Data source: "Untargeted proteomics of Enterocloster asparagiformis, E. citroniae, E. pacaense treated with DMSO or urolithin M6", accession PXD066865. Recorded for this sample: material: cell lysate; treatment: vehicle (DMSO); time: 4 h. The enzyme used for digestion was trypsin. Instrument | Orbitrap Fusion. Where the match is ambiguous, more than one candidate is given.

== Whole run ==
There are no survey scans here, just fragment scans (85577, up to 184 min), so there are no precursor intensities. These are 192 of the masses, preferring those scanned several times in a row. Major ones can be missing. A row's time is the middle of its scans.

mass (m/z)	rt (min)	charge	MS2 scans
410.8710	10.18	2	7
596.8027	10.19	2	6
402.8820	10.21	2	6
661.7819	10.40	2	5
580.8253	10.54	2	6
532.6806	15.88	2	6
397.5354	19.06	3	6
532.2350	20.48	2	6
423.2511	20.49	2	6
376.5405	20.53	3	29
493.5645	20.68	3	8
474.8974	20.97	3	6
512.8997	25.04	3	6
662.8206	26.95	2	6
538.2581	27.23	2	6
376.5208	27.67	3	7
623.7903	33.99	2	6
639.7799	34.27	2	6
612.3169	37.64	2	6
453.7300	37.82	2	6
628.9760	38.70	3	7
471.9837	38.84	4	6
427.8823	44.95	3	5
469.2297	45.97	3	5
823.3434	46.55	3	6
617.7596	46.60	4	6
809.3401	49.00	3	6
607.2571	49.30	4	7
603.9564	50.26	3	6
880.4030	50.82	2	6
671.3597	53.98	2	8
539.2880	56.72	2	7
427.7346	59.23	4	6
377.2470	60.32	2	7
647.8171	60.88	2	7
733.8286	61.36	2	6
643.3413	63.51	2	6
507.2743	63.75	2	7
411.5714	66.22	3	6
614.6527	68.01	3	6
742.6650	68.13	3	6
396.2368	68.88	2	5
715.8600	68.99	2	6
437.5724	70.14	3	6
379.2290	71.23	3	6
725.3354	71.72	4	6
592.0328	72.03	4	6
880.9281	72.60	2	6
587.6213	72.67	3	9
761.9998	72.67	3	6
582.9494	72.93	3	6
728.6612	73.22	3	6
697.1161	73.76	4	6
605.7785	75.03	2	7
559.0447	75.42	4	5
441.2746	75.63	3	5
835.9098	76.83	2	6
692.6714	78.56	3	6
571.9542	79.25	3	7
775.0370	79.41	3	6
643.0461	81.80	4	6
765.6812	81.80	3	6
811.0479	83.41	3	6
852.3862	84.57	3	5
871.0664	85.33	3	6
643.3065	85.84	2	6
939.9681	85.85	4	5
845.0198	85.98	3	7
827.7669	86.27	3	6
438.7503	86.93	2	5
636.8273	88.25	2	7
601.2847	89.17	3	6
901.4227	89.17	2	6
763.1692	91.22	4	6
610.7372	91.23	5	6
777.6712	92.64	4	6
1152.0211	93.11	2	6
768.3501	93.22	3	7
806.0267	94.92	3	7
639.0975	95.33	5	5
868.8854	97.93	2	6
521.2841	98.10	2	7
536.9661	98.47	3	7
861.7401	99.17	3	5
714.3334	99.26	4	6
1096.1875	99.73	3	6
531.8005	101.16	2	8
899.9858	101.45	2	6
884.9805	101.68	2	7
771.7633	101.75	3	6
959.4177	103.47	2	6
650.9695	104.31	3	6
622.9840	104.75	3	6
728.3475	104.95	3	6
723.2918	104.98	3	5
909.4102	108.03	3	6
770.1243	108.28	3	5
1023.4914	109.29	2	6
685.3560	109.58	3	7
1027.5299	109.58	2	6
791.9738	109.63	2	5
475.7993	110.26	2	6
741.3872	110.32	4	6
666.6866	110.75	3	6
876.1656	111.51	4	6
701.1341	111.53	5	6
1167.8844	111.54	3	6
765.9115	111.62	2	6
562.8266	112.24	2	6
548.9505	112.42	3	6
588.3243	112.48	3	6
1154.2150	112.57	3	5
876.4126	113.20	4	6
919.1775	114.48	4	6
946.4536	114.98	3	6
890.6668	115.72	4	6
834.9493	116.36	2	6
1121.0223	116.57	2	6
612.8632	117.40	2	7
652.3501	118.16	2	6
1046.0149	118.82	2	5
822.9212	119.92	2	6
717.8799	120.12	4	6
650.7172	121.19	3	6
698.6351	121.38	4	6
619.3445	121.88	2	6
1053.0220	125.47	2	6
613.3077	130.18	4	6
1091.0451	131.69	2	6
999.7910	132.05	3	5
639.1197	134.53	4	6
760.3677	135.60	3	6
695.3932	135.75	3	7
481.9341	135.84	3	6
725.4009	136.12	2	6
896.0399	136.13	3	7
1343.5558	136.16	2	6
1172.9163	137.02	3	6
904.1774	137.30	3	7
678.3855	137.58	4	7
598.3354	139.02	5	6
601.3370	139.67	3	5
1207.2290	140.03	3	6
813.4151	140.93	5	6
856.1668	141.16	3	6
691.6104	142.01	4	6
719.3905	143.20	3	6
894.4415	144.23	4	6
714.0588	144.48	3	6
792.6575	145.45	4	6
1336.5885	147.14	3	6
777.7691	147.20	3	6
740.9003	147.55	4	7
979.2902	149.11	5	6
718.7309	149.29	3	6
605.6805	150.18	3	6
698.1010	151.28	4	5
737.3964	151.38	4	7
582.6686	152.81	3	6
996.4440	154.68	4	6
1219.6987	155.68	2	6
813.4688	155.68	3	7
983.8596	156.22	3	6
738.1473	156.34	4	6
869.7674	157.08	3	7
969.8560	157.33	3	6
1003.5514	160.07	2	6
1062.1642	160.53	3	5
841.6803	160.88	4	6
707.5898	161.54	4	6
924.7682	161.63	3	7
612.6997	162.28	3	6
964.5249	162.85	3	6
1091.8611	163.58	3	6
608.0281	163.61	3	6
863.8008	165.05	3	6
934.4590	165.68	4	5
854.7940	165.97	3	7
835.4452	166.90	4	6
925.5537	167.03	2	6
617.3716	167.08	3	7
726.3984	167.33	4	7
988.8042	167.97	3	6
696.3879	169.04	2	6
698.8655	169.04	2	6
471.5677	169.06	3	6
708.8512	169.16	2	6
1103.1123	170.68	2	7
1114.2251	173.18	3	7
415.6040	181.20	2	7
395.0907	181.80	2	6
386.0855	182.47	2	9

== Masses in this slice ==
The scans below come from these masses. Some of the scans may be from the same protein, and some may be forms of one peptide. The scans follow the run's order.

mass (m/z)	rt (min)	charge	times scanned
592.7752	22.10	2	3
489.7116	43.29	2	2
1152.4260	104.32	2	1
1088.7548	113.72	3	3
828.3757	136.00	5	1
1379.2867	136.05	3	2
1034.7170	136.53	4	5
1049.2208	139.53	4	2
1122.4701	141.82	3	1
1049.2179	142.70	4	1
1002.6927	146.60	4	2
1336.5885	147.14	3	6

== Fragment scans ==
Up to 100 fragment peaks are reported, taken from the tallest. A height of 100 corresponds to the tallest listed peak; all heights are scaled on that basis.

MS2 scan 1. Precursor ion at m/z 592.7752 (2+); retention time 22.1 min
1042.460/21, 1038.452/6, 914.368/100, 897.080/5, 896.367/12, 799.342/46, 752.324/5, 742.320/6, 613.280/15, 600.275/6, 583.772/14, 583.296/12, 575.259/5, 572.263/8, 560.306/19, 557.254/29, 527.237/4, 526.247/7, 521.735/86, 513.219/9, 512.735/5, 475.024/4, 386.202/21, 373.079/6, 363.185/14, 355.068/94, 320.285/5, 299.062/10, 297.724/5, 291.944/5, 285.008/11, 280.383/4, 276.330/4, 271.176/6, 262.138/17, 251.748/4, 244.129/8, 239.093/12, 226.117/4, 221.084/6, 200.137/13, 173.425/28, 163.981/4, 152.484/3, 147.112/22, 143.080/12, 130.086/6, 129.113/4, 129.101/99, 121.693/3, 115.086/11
Proposed sequence: AAKDGESYTDK
P(correct): 99%
Peak assignments:
mz,ion
115.09,a2+
129.10,y1-H2O+
130.09,y1-NH3+
143.08,b2+
147.11,y1+
200.14,int AK
244.13,y2-H2O+
262.14,y2+
271.18,b3+
363.19,y3+
386.20,b4+
512.74,y9-H2O++
513.22,y9-NH3++
521.74,y9++
526.25,y4+
557.25,y10++
572.26,b6+
583.77,prec-H2O++
613.28,y5+
742.32,y6+
799.34,y7+
896.37,y8-H2O+
914.37,y8+
1042.46,y9+

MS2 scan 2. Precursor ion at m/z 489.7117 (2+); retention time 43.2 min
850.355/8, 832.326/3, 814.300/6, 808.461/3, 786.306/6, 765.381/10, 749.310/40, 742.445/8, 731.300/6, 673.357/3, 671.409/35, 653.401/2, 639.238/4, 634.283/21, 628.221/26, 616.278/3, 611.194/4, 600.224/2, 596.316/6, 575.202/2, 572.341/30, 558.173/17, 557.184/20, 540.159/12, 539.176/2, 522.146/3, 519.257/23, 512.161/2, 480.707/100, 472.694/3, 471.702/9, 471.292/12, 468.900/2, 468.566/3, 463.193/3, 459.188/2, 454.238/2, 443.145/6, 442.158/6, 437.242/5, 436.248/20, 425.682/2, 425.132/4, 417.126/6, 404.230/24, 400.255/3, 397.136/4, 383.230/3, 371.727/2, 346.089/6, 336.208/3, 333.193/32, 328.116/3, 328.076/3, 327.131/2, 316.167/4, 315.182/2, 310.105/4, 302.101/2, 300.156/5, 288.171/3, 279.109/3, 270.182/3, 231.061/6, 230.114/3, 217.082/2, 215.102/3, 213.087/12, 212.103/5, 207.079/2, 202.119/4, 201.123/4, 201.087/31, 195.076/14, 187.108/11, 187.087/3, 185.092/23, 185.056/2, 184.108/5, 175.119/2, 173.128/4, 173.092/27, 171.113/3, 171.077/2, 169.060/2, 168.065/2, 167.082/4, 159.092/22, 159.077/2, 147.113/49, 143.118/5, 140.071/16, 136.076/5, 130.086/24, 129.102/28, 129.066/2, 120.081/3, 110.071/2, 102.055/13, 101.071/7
Proposed sequence: QTDDDAWK
P(correct): 99%
Peak assignments:
mz,ion
101.07,a1+
129.10,y1-H2O+
130.09,y1-NH3+
147.11,y1+
159.09,immonium W
202.12,a2+
212.10,b2-H2O+
213.09,b2-NH3+
217.08,int TD
230.11,b2+
231.06,int DD
302.10,int DDA
315.18,y2-H2O+
316.17,y2-NH3+
327.13,b3-H2O+
328.12,b3-NH3+
333.19,y2+
346.09,int DDD
404.23,y3+
417.13,int DDDA
425.68,y7++
442.16,b4-H2O+
443.15,b4-NH3+
480.71,prec-H2O++
519.26,y4+
557.18,b5-H2O+
558.17,b5-NH3+
616.28,y5-H2O+
628.22,b6-H2O+
634.28,y5+
731.30,y6-H2O+
749.31,y6+
814.30,b7-H2O+
850.36,y7+

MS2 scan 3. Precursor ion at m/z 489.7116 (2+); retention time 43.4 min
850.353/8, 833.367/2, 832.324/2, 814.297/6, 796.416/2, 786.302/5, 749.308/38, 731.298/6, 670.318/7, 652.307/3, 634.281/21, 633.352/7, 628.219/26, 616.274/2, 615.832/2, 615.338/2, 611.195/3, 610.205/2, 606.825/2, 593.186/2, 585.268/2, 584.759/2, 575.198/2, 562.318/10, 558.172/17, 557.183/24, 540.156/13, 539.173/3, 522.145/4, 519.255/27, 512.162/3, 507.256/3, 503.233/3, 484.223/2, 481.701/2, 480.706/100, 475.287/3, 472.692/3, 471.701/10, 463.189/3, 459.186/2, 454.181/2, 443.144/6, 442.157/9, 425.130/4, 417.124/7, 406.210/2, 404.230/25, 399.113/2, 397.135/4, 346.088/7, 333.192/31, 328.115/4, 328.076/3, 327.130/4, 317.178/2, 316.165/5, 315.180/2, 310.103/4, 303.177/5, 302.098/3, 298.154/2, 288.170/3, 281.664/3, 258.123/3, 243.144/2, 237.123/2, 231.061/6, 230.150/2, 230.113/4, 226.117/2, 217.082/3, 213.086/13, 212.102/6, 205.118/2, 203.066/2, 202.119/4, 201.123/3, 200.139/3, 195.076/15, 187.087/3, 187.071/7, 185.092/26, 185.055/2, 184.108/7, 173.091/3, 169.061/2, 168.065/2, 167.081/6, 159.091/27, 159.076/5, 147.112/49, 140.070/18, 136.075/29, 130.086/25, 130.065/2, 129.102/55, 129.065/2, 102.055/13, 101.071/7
Same precursor as scan 2 and at about the same time. Recurring here: scan 2's b2+, y1+, y2+, y3+, y4+, y5+, y6+ and y7+.
Proposed sequence: QTDDDAWK
P(correct): 99%
Peak assignments:
mz,ion
101.07,a1+
129.10,y1-H2O+
130.09,y1-NH3+
147.11,y1+
159.08,int DA-CO
159.09,immonium W
187.07,int DA
202.12,a2+
203.07,int DD-CO
212.10,b2-H2O+
213.09,b2-NH3+
217.08,int TD
230.11,b2+
231.06,int DD
258.12,int AW
302.10,int DDA
315.18,y2-H2O+
316.17,y2-NH3+
327.13,b3-H2O+
328.12,b3-NH3+
333.19,y2+
346.09,int DDD
404.23,y3+
417.12,int DDDA
442.16,b4-H2O+
443.14,b4-NH3+
480.71,prec-H2O++
519.26,y4+
557.18,b5-H2O+
558.17,b5-NH3+
575.20,b5+
616.27,y5-H2O+
628.22,b6-H2O+
634.28,y5+
731.30,y6-H2O+
749.31,y6+
814.30,b7-H2O+
850.35,y7+

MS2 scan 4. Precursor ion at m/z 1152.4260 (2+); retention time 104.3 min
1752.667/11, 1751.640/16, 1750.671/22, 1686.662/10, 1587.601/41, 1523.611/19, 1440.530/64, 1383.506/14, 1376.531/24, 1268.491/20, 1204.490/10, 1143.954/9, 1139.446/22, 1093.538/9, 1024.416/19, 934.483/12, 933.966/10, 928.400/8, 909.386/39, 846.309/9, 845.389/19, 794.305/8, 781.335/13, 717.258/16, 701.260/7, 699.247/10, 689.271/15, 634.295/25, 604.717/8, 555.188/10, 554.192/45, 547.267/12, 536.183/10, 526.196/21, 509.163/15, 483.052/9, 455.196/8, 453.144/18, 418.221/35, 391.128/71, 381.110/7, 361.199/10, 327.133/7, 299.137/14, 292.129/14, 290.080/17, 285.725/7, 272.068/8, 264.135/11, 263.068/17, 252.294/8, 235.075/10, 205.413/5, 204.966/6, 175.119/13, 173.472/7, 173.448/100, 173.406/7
Proposed sequence: TC[+58.0055]QYYFGDEDDGAM[+15.9949]SEGWR
P(correct): 90%
Peak assignments:
mz,ion
175.12,y1+
235.08,a2+
263.07,b2+
264.14,int QY-CO
290.08,int C[+58.0055]Q
292.13,int QY
299.14,int YY-CO
327.13,int YY
361.20,y2+
391.13,b3+
418.22,y3+
453.14,int C[+58.0055]QY
455.20,int QYY
526.20,a4+
536.18,b4-H2O+
547.27,y4+
554.19,b4+
634.30,y5+
699.25,b5-H2O+
717.26,b5+
781.34,y6+
794.31,y14++
845.39,y8-CH4SO+
846.31,b6-H2O+
909.39,y8+
1024.42,y9+
1139.45,y10+
1204.49,y11-CH4SO+
1268.49,y11+
1376.53,y13-CH4SO+
1383.51,y12+
1440.53,y13+
1523.61,y14-CH4SO+
1587.60,y14+
1686.66,y15-CH4SO+
1750.67,y15+

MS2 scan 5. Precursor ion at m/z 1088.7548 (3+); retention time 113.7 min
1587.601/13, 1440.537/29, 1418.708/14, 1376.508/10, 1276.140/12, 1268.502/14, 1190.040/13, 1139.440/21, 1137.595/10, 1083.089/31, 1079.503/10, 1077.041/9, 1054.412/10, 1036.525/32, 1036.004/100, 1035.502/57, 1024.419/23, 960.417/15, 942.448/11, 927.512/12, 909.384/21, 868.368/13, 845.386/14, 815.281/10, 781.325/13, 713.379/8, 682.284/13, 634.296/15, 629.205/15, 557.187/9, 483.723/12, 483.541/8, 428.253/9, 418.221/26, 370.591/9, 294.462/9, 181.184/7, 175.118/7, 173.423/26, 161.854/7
Proposed sequence: QTDDDAWKTC[+58.0055]QYYFGDEDDGAM[+15.9949]SEGWR with an M+1 precursor
P(correct): 90%
Peak assignments:
mz,ion
175.12,y1+
418.22,y3+
557.19,b5-H2O+
629.21,b6-NH3+
634.30,y5+
781.33,y6+
815.28,b7-NH3+
909.38,y8+
960.42,b8+
1024.42,y9+
1054.41,b17-NH3++
1139.44,y10+
1268.50,y11+
1440.54,y13+
1587.60,y14+

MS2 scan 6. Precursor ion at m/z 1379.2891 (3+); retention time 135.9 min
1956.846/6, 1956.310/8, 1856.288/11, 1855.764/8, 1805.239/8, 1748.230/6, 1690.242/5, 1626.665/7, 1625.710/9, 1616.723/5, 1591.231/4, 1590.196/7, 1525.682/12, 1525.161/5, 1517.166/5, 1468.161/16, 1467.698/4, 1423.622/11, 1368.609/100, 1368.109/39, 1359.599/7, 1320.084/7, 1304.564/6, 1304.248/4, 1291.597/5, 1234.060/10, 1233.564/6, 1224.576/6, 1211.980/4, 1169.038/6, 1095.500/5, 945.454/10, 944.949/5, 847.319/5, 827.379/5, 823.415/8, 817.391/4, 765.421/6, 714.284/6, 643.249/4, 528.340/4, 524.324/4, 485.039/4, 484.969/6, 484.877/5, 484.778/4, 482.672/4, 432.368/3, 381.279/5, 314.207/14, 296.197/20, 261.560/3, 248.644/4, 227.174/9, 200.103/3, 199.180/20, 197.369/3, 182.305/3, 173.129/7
Proposed sequence: LISITDDEAEDAQPGDEFWDEDQDRWFFFQASGKK
P(correct): 90%
Peak assignments:
mz,ion
199.18,a2+
227.17,b2+
296.20,b3-H2O+
314.21,b3+
528.34,b5+
765.42,y7+
944.95,y15++
945.45,y15++ M+1
1095.50,y17++
1169.04,y18++
1233.56,y19++
1234.06,y19++ M+1
1359.60,y22-NH3++
1368.11,y22++
1368.61,y22++ M+1
1423.62,y23-NH3++
1525.16,y25++

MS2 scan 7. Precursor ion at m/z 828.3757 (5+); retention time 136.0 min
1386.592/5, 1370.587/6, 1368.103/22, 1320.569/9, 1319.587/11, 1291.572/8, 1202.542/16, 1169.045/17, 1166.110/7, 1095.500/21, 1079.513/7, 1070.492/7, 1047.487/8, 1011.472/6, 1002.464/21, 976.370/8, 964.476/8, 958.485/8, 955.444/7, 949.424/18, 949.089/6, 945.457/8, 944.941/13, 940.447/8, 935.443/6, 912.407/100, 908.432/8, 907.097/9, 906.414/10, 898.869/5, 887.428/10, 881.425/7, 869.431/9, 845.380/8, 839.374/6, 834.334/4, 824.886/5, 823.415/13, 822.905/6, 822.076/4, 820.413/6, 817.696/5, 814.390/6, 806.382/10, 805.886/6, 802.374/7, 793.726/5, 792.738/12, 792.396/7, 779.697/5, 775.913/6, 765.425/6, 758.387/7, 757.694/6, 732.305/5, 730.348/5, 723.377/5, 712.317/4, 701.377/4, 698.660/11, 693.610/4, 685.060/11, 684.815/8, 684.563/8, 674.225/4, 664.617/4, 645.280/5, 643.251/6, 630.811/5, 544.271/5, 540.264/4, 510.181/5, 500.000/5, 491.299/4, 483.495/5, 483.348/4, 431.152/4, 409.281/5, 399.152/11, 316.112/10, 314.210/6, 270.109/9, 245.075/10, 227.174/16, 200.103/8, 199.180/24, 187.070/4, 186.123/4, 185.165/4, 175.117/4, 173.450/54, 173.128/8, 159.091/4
Proposed sequence: LISITDDEAEDAQPGDEFWDEDQDRWFFFQASGKK with an M+2 precursor
P(correct): 90%
Peak assignments:
mz,ion
159.09,immonium W
199.18,a2+
227.17,b2+
270.11,int PGD
314.21,b3+
316.11,int DEA
399.15,int PGDE
409.28,b4-H2O+
431.15,int WDE
701.38,y11++
758.39,b7+
765.43,y7+
779.70,y18+++
814.39,y13-NH3++
822.91,y13++
869.43,b8-H2O+
887.43,b8+
912.41,y22+++
940.45,b9-H2O+
944.94,y15++
958.49,b9+
1002.46,y16++
1095.50,y17++
1169.05,y18++
1202.54,b11+
1319.59,y21++
1368.10,y22++

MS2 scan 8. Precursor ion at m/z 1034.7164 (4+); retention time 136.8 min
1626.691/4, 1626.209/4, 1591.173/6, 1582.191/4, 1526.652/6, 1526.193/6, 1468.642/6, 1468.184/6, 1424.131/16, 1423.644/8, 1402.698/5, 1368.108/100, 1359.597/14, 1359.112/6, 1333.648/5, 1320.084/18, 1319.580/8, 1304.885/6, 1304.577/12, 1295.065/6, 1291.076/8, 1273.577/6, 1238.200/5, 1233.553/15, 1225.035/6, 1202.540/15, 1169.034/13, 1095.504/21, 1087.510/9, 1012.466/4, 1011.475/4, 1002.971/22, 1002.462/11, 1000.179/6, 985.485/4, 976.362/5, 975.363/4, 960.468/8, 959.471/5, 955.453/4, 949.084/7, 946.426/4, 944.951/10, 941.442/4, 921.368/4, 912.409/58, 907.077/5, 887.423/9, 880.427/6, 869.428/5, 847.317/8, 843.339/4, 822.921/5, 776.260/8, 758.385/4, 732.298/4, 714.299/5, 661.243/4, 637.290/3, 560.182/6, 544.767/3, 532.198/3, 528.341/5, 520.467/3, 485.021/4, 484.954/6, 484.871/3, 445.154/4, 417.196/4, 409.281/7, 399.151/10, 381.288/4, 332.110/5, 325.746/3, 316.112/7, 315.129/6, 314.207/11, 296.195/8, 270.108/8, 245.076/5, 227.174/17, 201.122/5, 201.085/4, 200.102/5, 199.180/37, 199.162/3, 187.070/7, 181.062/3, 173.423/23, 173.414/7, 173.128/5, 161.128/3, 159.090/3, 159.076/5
The same neutral mass as scan 6, in a different charge state. The peaks in common include scan 6's b2+, b3+, b5+, y15++, y17++, y18++, y19++ and y22++.
Proposed sequence: LISITDDEAEDAQPGDEFWDEDQDRWFFFQASGKK
P(correct): 99%
Peak assignments:
mz,ion
159.08,int AS
159.09,immonium W
173.13,int IS-CO
187.07,int DA
199.18,a2+
200.10,int AQ
201.09,int EA
201.12,int IS
227.17,b2+
245.08,int DE
270.11,int PGD
296.20,b3-H2O+
314.21,b3+
315.13,int DAQ
316.11,int DEA
332.11,int TDD
399.15,int PGDE
409.28,b4-H2O+
417.20,int SITD
445.15,int DEAE
528.34,b5+
732.30,int PGDEFW
758.39,b7+
822.92,y13++
869.43,b8-H2O+
880.43,y14++
887.42,b8+
912.41,y22+++
944.95,y15++
1002.46,y16++
1002.97,y16++ M+1
1087.51,b10+
1095.50,y17++
1169.03,y18++
1202.54,b11+
1225.04,y19-NH3++
1233.55,y19++
1273.58,b12+
1291.08,y20++
1319.58,y21++
1320.08,y21++ M+1
1359.11,y22-H2O++
1359.60,y22-NH3++
1368.11,y22++
1423.64,y23-NH3++

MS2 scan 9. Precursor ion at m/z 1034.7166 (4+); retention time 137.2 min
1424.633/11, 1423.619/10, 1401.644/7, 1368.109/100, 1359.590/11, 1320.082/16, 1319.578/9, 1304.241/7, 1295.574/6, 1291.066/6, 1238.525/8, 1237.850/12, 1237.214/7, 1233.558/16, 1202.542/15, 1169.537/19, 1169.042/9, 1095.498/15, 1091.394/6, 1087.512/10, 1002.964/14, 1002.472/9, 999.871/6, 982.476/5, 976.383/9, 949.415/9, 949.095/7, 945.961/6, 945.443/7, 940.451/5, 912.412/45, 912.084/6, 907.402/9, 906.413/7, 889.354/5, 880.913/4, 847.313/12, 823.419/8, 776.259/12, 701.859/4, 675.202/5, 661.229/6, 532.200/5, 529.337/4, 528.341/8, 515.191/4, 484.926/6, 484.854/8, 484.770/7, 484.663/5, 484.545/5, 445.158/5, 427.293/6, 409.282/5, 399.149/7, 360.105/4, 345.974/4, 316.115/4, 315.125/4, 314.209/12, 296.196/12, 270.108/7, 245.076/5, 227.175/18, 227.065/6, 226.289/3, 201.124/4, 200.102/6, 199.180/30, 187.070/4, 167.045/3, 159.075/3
Same precursor as scan 8 and at about the same time. Recurring here: that scan's y16++, y17++, y18++, y19++, y20++, y21++, y22++ and y22+++.
Proposed sequence: LISITDDEAEDAQPGDEFWDEDQDRWFFFQASGKK
P(correct): 90%
Peak assignments:
mz,ion
159.08,int AS
187.07,int DA
199.18,a2+
200.10,int AQ
201.12,int IS
227.07,int DE-H2O
227.18,b2+
245.08,int DE
270.11,int PGD
296.20,b3-H2O+
314.21,b3+
316.12,int DEA
360.11,int DDE
399.15,int PGDE
409.28,b4-H2O+
427.29,b4+
445.16,int DEAE
528.34,b5+
912.41,y22+++
940.45,b9-H2O+
1002.47,y16++
1087.51,b10+
1095.50,y17++
1169.04,y18++
1169.54,y18++ M+1
1202.54,b11+
1233.56,y19++
1237.21,y31+++
1291.07,y20++
1319.58,y21++
1320.08,y21++ M+1
1359.59,y22-NH3++
1368.11,y22++
1401.64,b13+
1423.62,y23-NH3++

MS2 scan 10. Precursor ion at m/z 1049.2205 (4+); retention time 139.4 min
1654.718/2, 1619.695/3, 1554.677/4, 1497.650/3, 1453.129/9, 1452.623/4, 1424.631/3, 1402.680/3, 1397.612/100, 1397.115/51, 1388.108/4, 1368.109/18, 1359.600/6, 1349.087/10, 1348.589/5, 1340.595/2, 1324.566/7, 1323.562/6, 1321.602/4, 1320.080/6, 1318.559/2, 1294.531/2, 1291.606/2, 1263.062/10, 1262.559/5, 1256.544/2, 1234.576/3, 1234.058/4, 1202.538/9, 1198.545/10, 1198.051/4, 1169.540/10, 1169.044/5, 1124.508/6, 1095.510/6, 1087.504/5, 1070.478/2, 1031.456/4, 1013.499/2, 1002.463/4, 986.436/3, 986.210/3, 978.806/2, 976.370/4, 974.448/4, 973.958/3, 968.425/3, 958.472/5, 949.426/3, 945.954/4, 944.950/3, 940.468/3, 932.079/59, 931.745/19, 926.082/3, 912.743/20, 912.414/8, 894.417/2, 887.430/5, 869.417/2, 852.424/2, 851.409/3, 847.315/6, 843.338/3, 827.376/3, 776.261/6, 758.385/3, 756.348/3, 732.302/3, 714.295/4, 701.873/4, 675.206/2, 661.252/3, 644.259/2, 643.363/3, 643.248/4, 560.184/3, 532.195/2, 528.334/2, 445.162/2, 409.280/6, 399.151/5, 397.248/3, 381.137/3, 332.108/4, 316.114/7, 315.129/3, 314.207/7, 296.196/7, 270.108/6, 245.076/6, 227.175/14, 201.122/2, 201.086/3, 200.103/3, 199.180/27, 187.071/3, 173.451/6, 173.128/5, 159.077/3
Proposed sequence: LISITDDEAEDAQPGDEFWDEDQDRWFFFQASGK(+58.01)K
P(correct): 45%
Alternatives: LISITDDEAEDAQPGDEFWDEDQDRWFFFQASGKK(+58.01), 5%; anything else, 50%
Positional isomers that this scan does not fully resolve.
Peak assignments (first sequence):
mz,ion
199.18,a2+
227.18,b2+
270.11,int PGD
296.20,b3-H2O+
314.21,b3+
315.13,int DAQ
316.11,int DEA
332.11,int TDD
399.15,int PGDE
409.28,b4-H2O+
528.33,b5+
643.36,b6+
732.30,int PGDEFW
758.39,b7+
869.42,b8-H2O+
887.43,b8+
931.75,y22+++
932.08,y22+++ M+1
940.47,b9-H2O+
958.47,b9+
973.96,y15++
974.45,y23+++
1031.46,y16++
1087.50,b10+
1124.51,y17++
1198.05,y18++
1198.55,y18++ M+1
1202.54,b11+
1256.54,y31+++
1262.56,y19++
1263.06,y19++ M+1
1320.08,y20++
1348.59,y21++
1349.09,y21++ M+1
1388.11,y22-H2O++
1397.12,y22++
1397.61,y22++ M+1
1452.62,y23-NH3++
1453.13,y23-NH3++ M+1

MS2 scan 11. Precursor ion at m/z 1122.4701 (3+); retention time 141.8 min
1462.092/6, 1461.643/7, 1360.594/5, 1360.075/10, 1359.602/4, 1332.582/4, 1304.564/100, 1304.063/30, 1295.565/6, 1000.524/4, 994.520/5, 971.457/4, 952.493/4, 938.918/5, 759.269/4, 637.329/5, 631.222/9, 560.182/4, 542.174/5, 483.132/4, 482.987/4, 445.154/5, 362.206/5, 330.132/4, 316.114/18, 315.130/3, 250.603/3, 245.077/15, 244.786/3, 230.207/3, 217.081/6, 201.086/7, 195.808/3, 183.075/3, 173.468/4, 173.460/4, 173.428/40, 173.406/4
Proposed sequence: DEAEDAQPGDEFWDEDQDRWFFFQASGK
P(correct): 90%
Peak assignments:
mz,ion
217.08,a2+
245.08,b2+
315.13,int DAQ
316.11,b3+
362.21,y4+
445.15,b4+
542.17,b5-H2O+
560.18,b5+
631.22,b6+
637.33,y6+
759.27,b7+
1295.57,y21-NH3++
1304.06,y21++

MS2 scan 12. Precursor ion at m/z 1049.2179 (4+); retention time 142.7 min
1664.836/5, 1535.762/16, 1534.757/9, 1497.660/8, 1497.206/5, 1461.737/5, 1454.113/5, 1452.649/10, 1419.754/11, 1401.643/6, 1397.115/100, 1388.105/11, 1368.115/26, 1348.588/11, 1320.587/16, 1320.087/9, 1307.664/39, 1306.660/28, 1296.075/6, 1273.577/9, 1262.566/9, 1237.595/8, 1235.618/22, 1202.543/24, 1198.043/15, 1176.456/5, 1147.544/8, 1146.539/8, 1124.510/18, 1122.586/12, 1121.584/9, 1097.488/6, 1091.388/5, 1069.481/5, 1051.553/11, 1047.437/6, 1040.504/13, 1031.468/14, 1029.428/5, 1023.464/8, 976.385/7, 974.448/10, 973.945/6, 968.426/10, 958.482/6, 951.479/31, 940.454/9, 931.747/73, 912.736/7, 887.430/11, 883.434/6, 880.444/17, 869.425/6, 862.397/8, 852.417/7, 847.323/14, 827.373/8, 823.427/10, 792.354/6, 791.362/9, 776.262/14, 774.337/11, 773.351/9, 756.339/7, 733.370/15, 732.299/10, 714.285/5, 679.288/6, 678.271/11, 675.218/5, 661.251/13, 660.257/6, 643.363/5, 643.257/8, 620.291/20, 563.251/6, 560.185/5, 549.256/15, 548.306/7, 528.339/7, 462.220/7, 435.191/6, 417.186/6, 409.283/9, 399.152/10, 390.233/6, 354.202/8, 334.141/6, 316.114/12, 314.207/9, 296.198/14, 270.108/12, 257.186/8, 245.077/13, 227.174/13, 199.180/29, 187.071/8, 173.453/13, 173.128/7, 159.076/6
Relative to scan 6, this peptide measures about 58.00 Da heavier. Recurring here: scan 6's b2+, b3+ and b5+. Shifted by that mass, divided by the ion's charge: that scan's y7+ to 823.43, y15++ to 973.95, y17++ to 1124.51, y18++ to 1198.04, y19++ to 1262.57.
Proposed sequence: LISITDDEAEDAQPGDEFWDEDQDRWFFFQASGK(+58.01)K
P(correct): 60%
Alternatives: LISITDDEAEDAQPGDEFWDEDQDRWFFFQASGKK(+58.01), 10%; anything else, 30%
Positional isomers that this scan does not fully resolve.
Peak assignments (first sequence):
mz,ion
199.18,a2+
227.17,b2+
270.11,int PGD
296.20,b3-H2O+
314.21,b3+
316.11,int DEA
390.23,y3+
399.15,int PGDE
409.28,b4-H2O+
528.34,b5+
548.31,y5+
643.36,b6+
732.30,int PGDEFW
823.43,y7+
869.43,b8-H2O+
887.43,b8+
931.75,y22+++
940.45,b9-H2O+
958.48,b9+
973.95,y15++
974.45,y23+++
1031.47,y16++
1124.51,y17++
1198.04,y18++
1202.54,b11+
1262.57,y19++
1273.58,b12+
1320.09,y20++
1320.59,y20++ M+1
1348.59,y21++
1388.11,y22-H2O++
1397.12,y22++
1401.64,b13+
1452.65,y23-NH3++

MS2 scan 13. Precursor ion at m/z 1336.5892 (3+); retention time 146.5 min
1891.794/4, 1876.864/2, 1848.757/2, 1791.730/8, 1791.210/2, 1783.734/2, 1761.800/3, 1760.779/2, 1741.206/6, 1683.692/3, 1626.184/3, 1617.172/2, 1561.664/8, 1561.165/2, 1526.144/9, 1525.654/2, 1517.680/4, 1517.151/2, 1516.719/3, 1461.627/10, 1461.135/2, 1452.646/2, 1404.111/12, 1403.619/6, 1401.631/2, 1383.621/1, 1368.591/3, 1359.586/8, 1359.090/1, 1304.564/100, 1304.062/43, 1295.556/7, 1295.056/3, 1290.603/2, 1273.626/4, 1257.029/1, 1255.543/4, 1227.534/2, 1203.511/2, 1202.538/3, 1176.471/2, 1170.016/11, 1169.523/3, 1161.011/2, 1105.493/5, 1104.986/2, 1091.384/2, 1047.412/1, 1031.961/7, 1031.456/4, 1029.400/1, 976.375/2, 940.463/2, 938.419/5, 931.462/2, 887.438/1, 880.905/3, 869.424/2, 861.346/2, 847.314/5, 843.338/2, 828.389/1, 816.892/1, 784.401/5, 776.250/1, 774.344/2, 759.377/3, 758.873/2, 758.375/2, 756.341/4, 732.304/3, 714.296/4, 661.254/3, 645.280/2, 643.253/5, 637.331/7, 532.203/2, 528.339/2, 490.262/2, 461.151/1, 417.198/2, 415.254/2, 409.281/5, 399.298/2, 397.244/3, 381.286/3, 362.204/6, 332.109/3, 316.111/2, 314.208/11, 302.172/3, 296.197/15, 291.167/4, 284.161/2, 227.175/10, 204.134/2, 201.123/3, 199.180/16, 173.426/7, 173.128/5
Relative to scan 8, this peptide measures about 128.09 Da lighter. The peaks in common include that scan's b2+, b3+, b5+, b8+ and b11+. Shifted by that mass, divided by the ion's charge: that scan's y13++ to 758.87 (y12++ here), y15++ to 880.91 (y14++ here), y16++ to 938.42 (y15++ here), y17++ to 1031.46 (y16++ here), y18++ to 1104.99 (y17++ here).
Proposed sequence: LISITDDEAEDAQPGDEFWDEDQDRWFFFQASGK
P(correct): 99%
Peak assignments:
mz,ion
173.13,int IS-CO
199.18,a2+
201.12,int IS
204.13,y2+
227.18,b2+
284.16,int SIT-H2O
291.17,y3+
296.20,b3-H2O+
302.17,int SIT
314.21,b3+
316.11,int DEA
332.11,int TDD
362.20,y4+
409.28,b4-H2O+
415.25,int ISIT
417.20,int SITD
461.15,int TDDE
490.26,y5+
528.34,b5+
637.33,y6+
732.30,int PGDEFW
758.87,y12++
759.38,y12++ M+1
784.40,y7+
869.42,b8-H2O+
880.91,y14++
887.44,b8+
931.46,y8+
938.42,y15++
940.46,b9-H2O+
1031.46,y16++
1031.96,y16++ M+1
1104.99,y17++
1105.49,y17++ M+1
1161.01,y18-NH3++
1169.52,y18++
1202.54,b11+
1255.54,y20++
1273.63,y10+
1295.06,y21-H2O++
1295.56,y21-NH3++
1304.06,y21++
1304.56,y21++ M+1
1359.09,y22-H2O++
1359.59,y22-NH3++
1383.62,b13-H2O+
1401.63,b13+
1403.62,y23++
1404.11,y23++ M+1
1461.14,y24++
1516.72,y12+
1517.15,y25-NH3++
1525.65,y25++
1561.17,y26++
1561.66,y26++ M+1
1617.17,y27-NH3++
1760.78,y14+
1791.21,y30++

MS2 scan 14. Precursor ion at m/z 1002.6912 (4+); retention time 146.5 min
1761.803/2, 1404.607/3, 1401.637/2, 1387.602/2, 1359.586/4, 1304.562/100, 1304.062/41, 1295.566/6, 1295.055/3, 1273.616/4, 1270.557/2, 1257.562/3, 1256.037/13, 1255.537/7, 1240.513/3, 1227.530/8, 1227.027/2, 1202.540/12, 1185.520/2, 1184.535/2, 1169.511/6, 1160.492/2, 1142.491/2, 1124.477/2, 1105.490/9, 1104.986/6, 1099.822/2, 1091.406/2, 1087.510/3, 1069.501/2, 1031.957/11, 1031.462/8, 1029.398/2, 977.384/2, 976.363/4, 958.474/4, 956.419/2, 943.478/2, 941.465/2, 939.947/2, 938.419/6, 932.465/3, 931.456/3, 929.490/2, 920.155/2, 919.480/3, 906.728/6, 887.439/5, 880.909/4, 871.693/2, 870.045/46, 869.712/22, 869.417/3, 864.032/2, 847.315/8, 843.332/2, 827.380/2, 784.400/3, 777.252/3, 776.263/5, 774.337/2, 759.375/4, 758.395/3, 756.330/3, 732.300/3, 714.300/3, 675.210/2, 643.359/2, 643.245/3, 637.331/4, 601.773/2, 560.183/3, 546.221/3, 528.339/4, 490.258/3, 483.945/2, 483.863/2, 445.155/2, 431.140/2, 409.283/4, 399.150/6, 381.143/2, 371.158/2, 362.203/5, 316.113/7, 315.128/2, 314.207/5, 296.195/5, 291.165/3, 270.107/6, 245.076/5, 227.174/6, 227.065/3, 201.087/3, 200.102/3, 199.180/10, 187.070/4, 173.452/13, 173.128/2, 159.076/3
Same neutral mass as scan 13, at another charge and at about the same time. Shared peaks include that scan's y8+, y14++, y15++, y16++, y17++, y18++, y20++ and y21++.
Proposed sequence: LISITDDEAEDAQPGDEFWDEDQDRWFFFQASGK
P(correct): 99%
Peak assignments:
mz,ion
199.18,a2+
227.17,b2+
270.11,int PGD
291.17,y3+
296.20,b3-H2O+
314.21,b3+
315.13,int DAQ
316.11,int DEA
362.20,y4+
399.15,int PGDE
409.28,b4-H2O+
431.14,int DDEA
445.16,int DEAE
490.26,y5+
528.34,b5+
546.22,int PGDEF
637.33,y6+
643.36,b6+
732.30,int PGDEFW
758.40,b7+
784.40,y7+
869.42,b8-H2O+
869.71,y21+++
870.05,y21+++ M+1
880.91,y14++
887.44,b8+
931.46,y8+
932.47,y8+ M+1
938.42,y15++
958.47,b9+
1031.46,y16++
1031.96,y16++ M+1
1069.50,b10-H2O+
1087.51,b10+
1104.99,y17++
1105.49,y17++ M+1
1169.51,y18++
1184.54,b11-H2O+
1202.54,b11+
1227.03,y19++
1255.54,y20++
1256.04,y20++ M+1
1295.06,y21-H2O++
1295.57,y21-NH3++
1304.06,y21++
1304.56,y21++ M+1
1359.59,y22-NH3++
1401.64,b13+

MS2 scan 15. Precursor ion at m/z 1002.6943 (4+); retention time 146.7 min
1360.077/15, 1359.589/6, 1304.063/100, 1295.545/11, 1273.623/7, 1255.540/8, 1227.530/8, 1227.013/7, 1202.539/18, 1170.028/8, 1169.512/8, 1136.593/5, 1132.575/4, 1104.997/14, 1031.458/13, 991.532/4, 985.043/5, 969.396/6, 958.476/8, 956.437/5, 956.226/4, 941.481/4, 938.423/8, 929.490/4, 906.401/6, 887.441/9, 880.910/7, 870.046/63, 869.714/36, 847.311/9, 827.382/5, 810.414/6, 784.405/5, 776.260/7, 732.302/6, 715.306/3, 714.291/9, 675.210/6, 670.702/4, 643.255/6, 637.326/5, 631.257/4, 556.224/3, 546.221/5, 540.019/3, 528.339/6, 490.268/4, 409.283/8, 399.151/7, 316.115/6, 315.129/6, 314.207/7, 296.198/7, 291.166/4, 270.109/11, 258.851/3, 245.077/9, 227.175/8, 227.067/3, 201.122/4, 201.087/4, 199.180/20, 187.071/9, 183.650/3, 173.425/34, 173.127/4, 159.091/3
The same neutral mass as scan 13, at another charge and at about the same time. Shared peaks include scan 13's y10+, y14++, y15++, y16++, y17++, y18++, y20++ and y21++.
Proposed sequence: LISITDDEAEDAQPGDEFWDEDQDRWFFFQASGK
P(correct): 99%
Peak assignments:
mz,ion
159.09,immonium W
173.13,int IS-CO
187.07,int DA
199.18,a2+
201.09,int EA
201.12,int IS
227.07,int DE-H2O
227.18,b2+
245.08,int DE
270.11,int PGD
291.17,y3+
296.20,b3-H2O+
314.21,b3+
315.13,int DAQ
316.12,int DEA
399.15,int PGDE
409.28,b4-H2O+
490.27,y5+
528.34,b5+
546.22,int PGDEF
637.33,y6+
732.30,int PGDEFW
784.41,y7+
869.71,y21+++
870.05,y21+++ M+1
880.91,y14++
887.44,b8+
938.42,y15++
958.48,b9+
1031.46,y16++
1105.00,y17++
1169.51,y18++
1202.54,b11+
1227.01,y19++
1255.54,y20++
1273.62,y10+
1295.55,y21-NH3++
1304.06,y21++
1359.59,y22-NH3++

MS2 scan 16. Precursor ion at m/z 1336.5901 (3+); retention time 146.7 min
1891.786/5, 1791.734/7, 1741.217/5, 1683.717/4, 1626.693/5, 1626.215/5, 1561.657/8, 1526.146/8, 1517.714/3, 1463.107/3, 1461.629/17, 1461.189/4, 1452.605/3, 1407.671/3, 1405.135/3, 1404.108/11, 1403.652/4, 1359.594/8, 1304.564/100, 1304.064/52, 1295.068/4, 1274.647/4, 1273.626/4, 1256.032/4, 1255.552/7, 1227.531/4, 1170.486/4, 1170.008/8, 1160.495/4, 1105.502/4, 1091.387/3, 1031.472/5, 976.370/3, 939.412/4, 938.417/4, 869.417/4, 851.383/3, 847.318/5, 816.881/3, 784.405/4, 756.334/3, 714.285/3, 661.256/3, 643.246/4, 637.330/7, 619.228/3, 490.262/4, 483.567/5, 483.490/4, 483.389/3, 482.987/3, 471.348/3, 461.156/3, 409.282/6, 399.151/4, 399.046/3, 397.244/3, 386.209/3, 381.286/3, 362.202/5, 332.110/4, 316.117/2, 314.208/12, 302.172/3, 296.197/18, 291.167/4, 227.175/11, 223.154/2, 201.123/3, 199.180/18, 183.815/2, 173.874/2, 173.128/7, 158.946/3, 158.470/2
Same neutral mass as scan 15, at another charge and at about the same time. Recurring here: that scan's b2+, b3+, y3+, y5+, y6+, y7+, y15++ and y21++.
Proposed sequence: LISITDDEAEDAQPGDEFWDEDQDRWFFFQASGK
P(correct): 90%
Peak assignments:
mz,ion
199.18,a2+
227.18,b2+
291.17,y3+
296.20,b3-H2O+
302.17,int SIT
314.21,b3+
332.11,int TDD
362.20,y4+
399.15,int PGDE
409.28,b4-H2O+
490.26,y5+
637.33,y6+
784.41,y7+
869.42,b8-H2O+
938.42,y15++
1295.07,y21-H2O++
1304.06,y21++
1304.56,y21++ M+1
1452.61,y24-NH3++

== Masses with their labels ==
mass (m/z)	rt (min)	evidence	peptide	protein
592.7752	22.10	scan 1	AAKDGESYTDK	Cell wall-binding repeat protein (C0DBP8)
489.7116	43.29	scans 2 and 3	QTDDDAWK	Cell wall-binding repeat protein (C0DBP8)
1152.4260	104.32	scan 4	TC[+58.0055]QYYFGDEDDGAM[+15.9949]SEGWR	Cell wall-binding repeat protein (C0DBP8)
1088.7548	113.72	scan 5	QTDDDAWKTC[+58.0055]QYYFGDEDDGAM[+15.9949]SEGWR with an M+1 precursor	Cell wall-binding repeat protein (C0DBP8)
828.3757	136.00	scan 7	LISITDDEAEDAQPGDEFWDEDQDRWFFFQASGKK with an M+2 precursor	Cell wall-binding repeat protein (C0DBP8)
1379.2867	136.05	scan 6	LISITDDEAEDAQPGDEFWDEDQDRWFFFQASGKK	Cell wall-binding repeat protein (C0DBP8)
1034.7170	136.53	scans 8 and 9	LISITDDEAEDAQPGDEFWDEDQDRWFFFQASGKK	Cell wall-binding repeat protein (C0DBP8)
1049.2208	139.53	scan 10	LISITDDEAEDAQPGDEFWDEDQDRWFFFQASGK(+58.01)K (only a guess)	Cell wall-binding repeat protein (C0DBP8), if the peptide is right
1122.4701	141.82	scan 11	DEAEDAQPGDEFWDEDQDRWFFFQASGK	Cell wall-binding repeat protein (C0DBP8)
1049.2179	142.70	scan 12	LISITDDEAEDAQPGDEFWDEDQDRWFFFQASGK(+58.01)K (uncertain)	Cell wall-binding repeat protein (C0DBP8), if the peptide is right
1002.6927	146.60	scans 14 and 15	LISITDDEAEDAQPGDEFWDEDQDRWFFFQASGK	Cell wall-binding repeat protein (C0DBP8)
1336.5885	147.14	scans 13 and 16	LISITDDEAEDAQPGDEFWDEDQDRWFFFQASGK	Cell wall-binding repeat protein (C0DBP8)

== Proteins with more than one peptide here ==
- Scans 1, 2, 3, 4, 5, 6, 7, 8, 9, 11, 13, 14, 15 and 16: 7 peptides of Cell wall-binding repeat protein (CLOSTASPAR_06705, C0DBP8, [Clostridium] asparagiforme). These scans cover residues 115-176 and 178-188 of its 501 residues. Scans 10 and 12 may belong here too.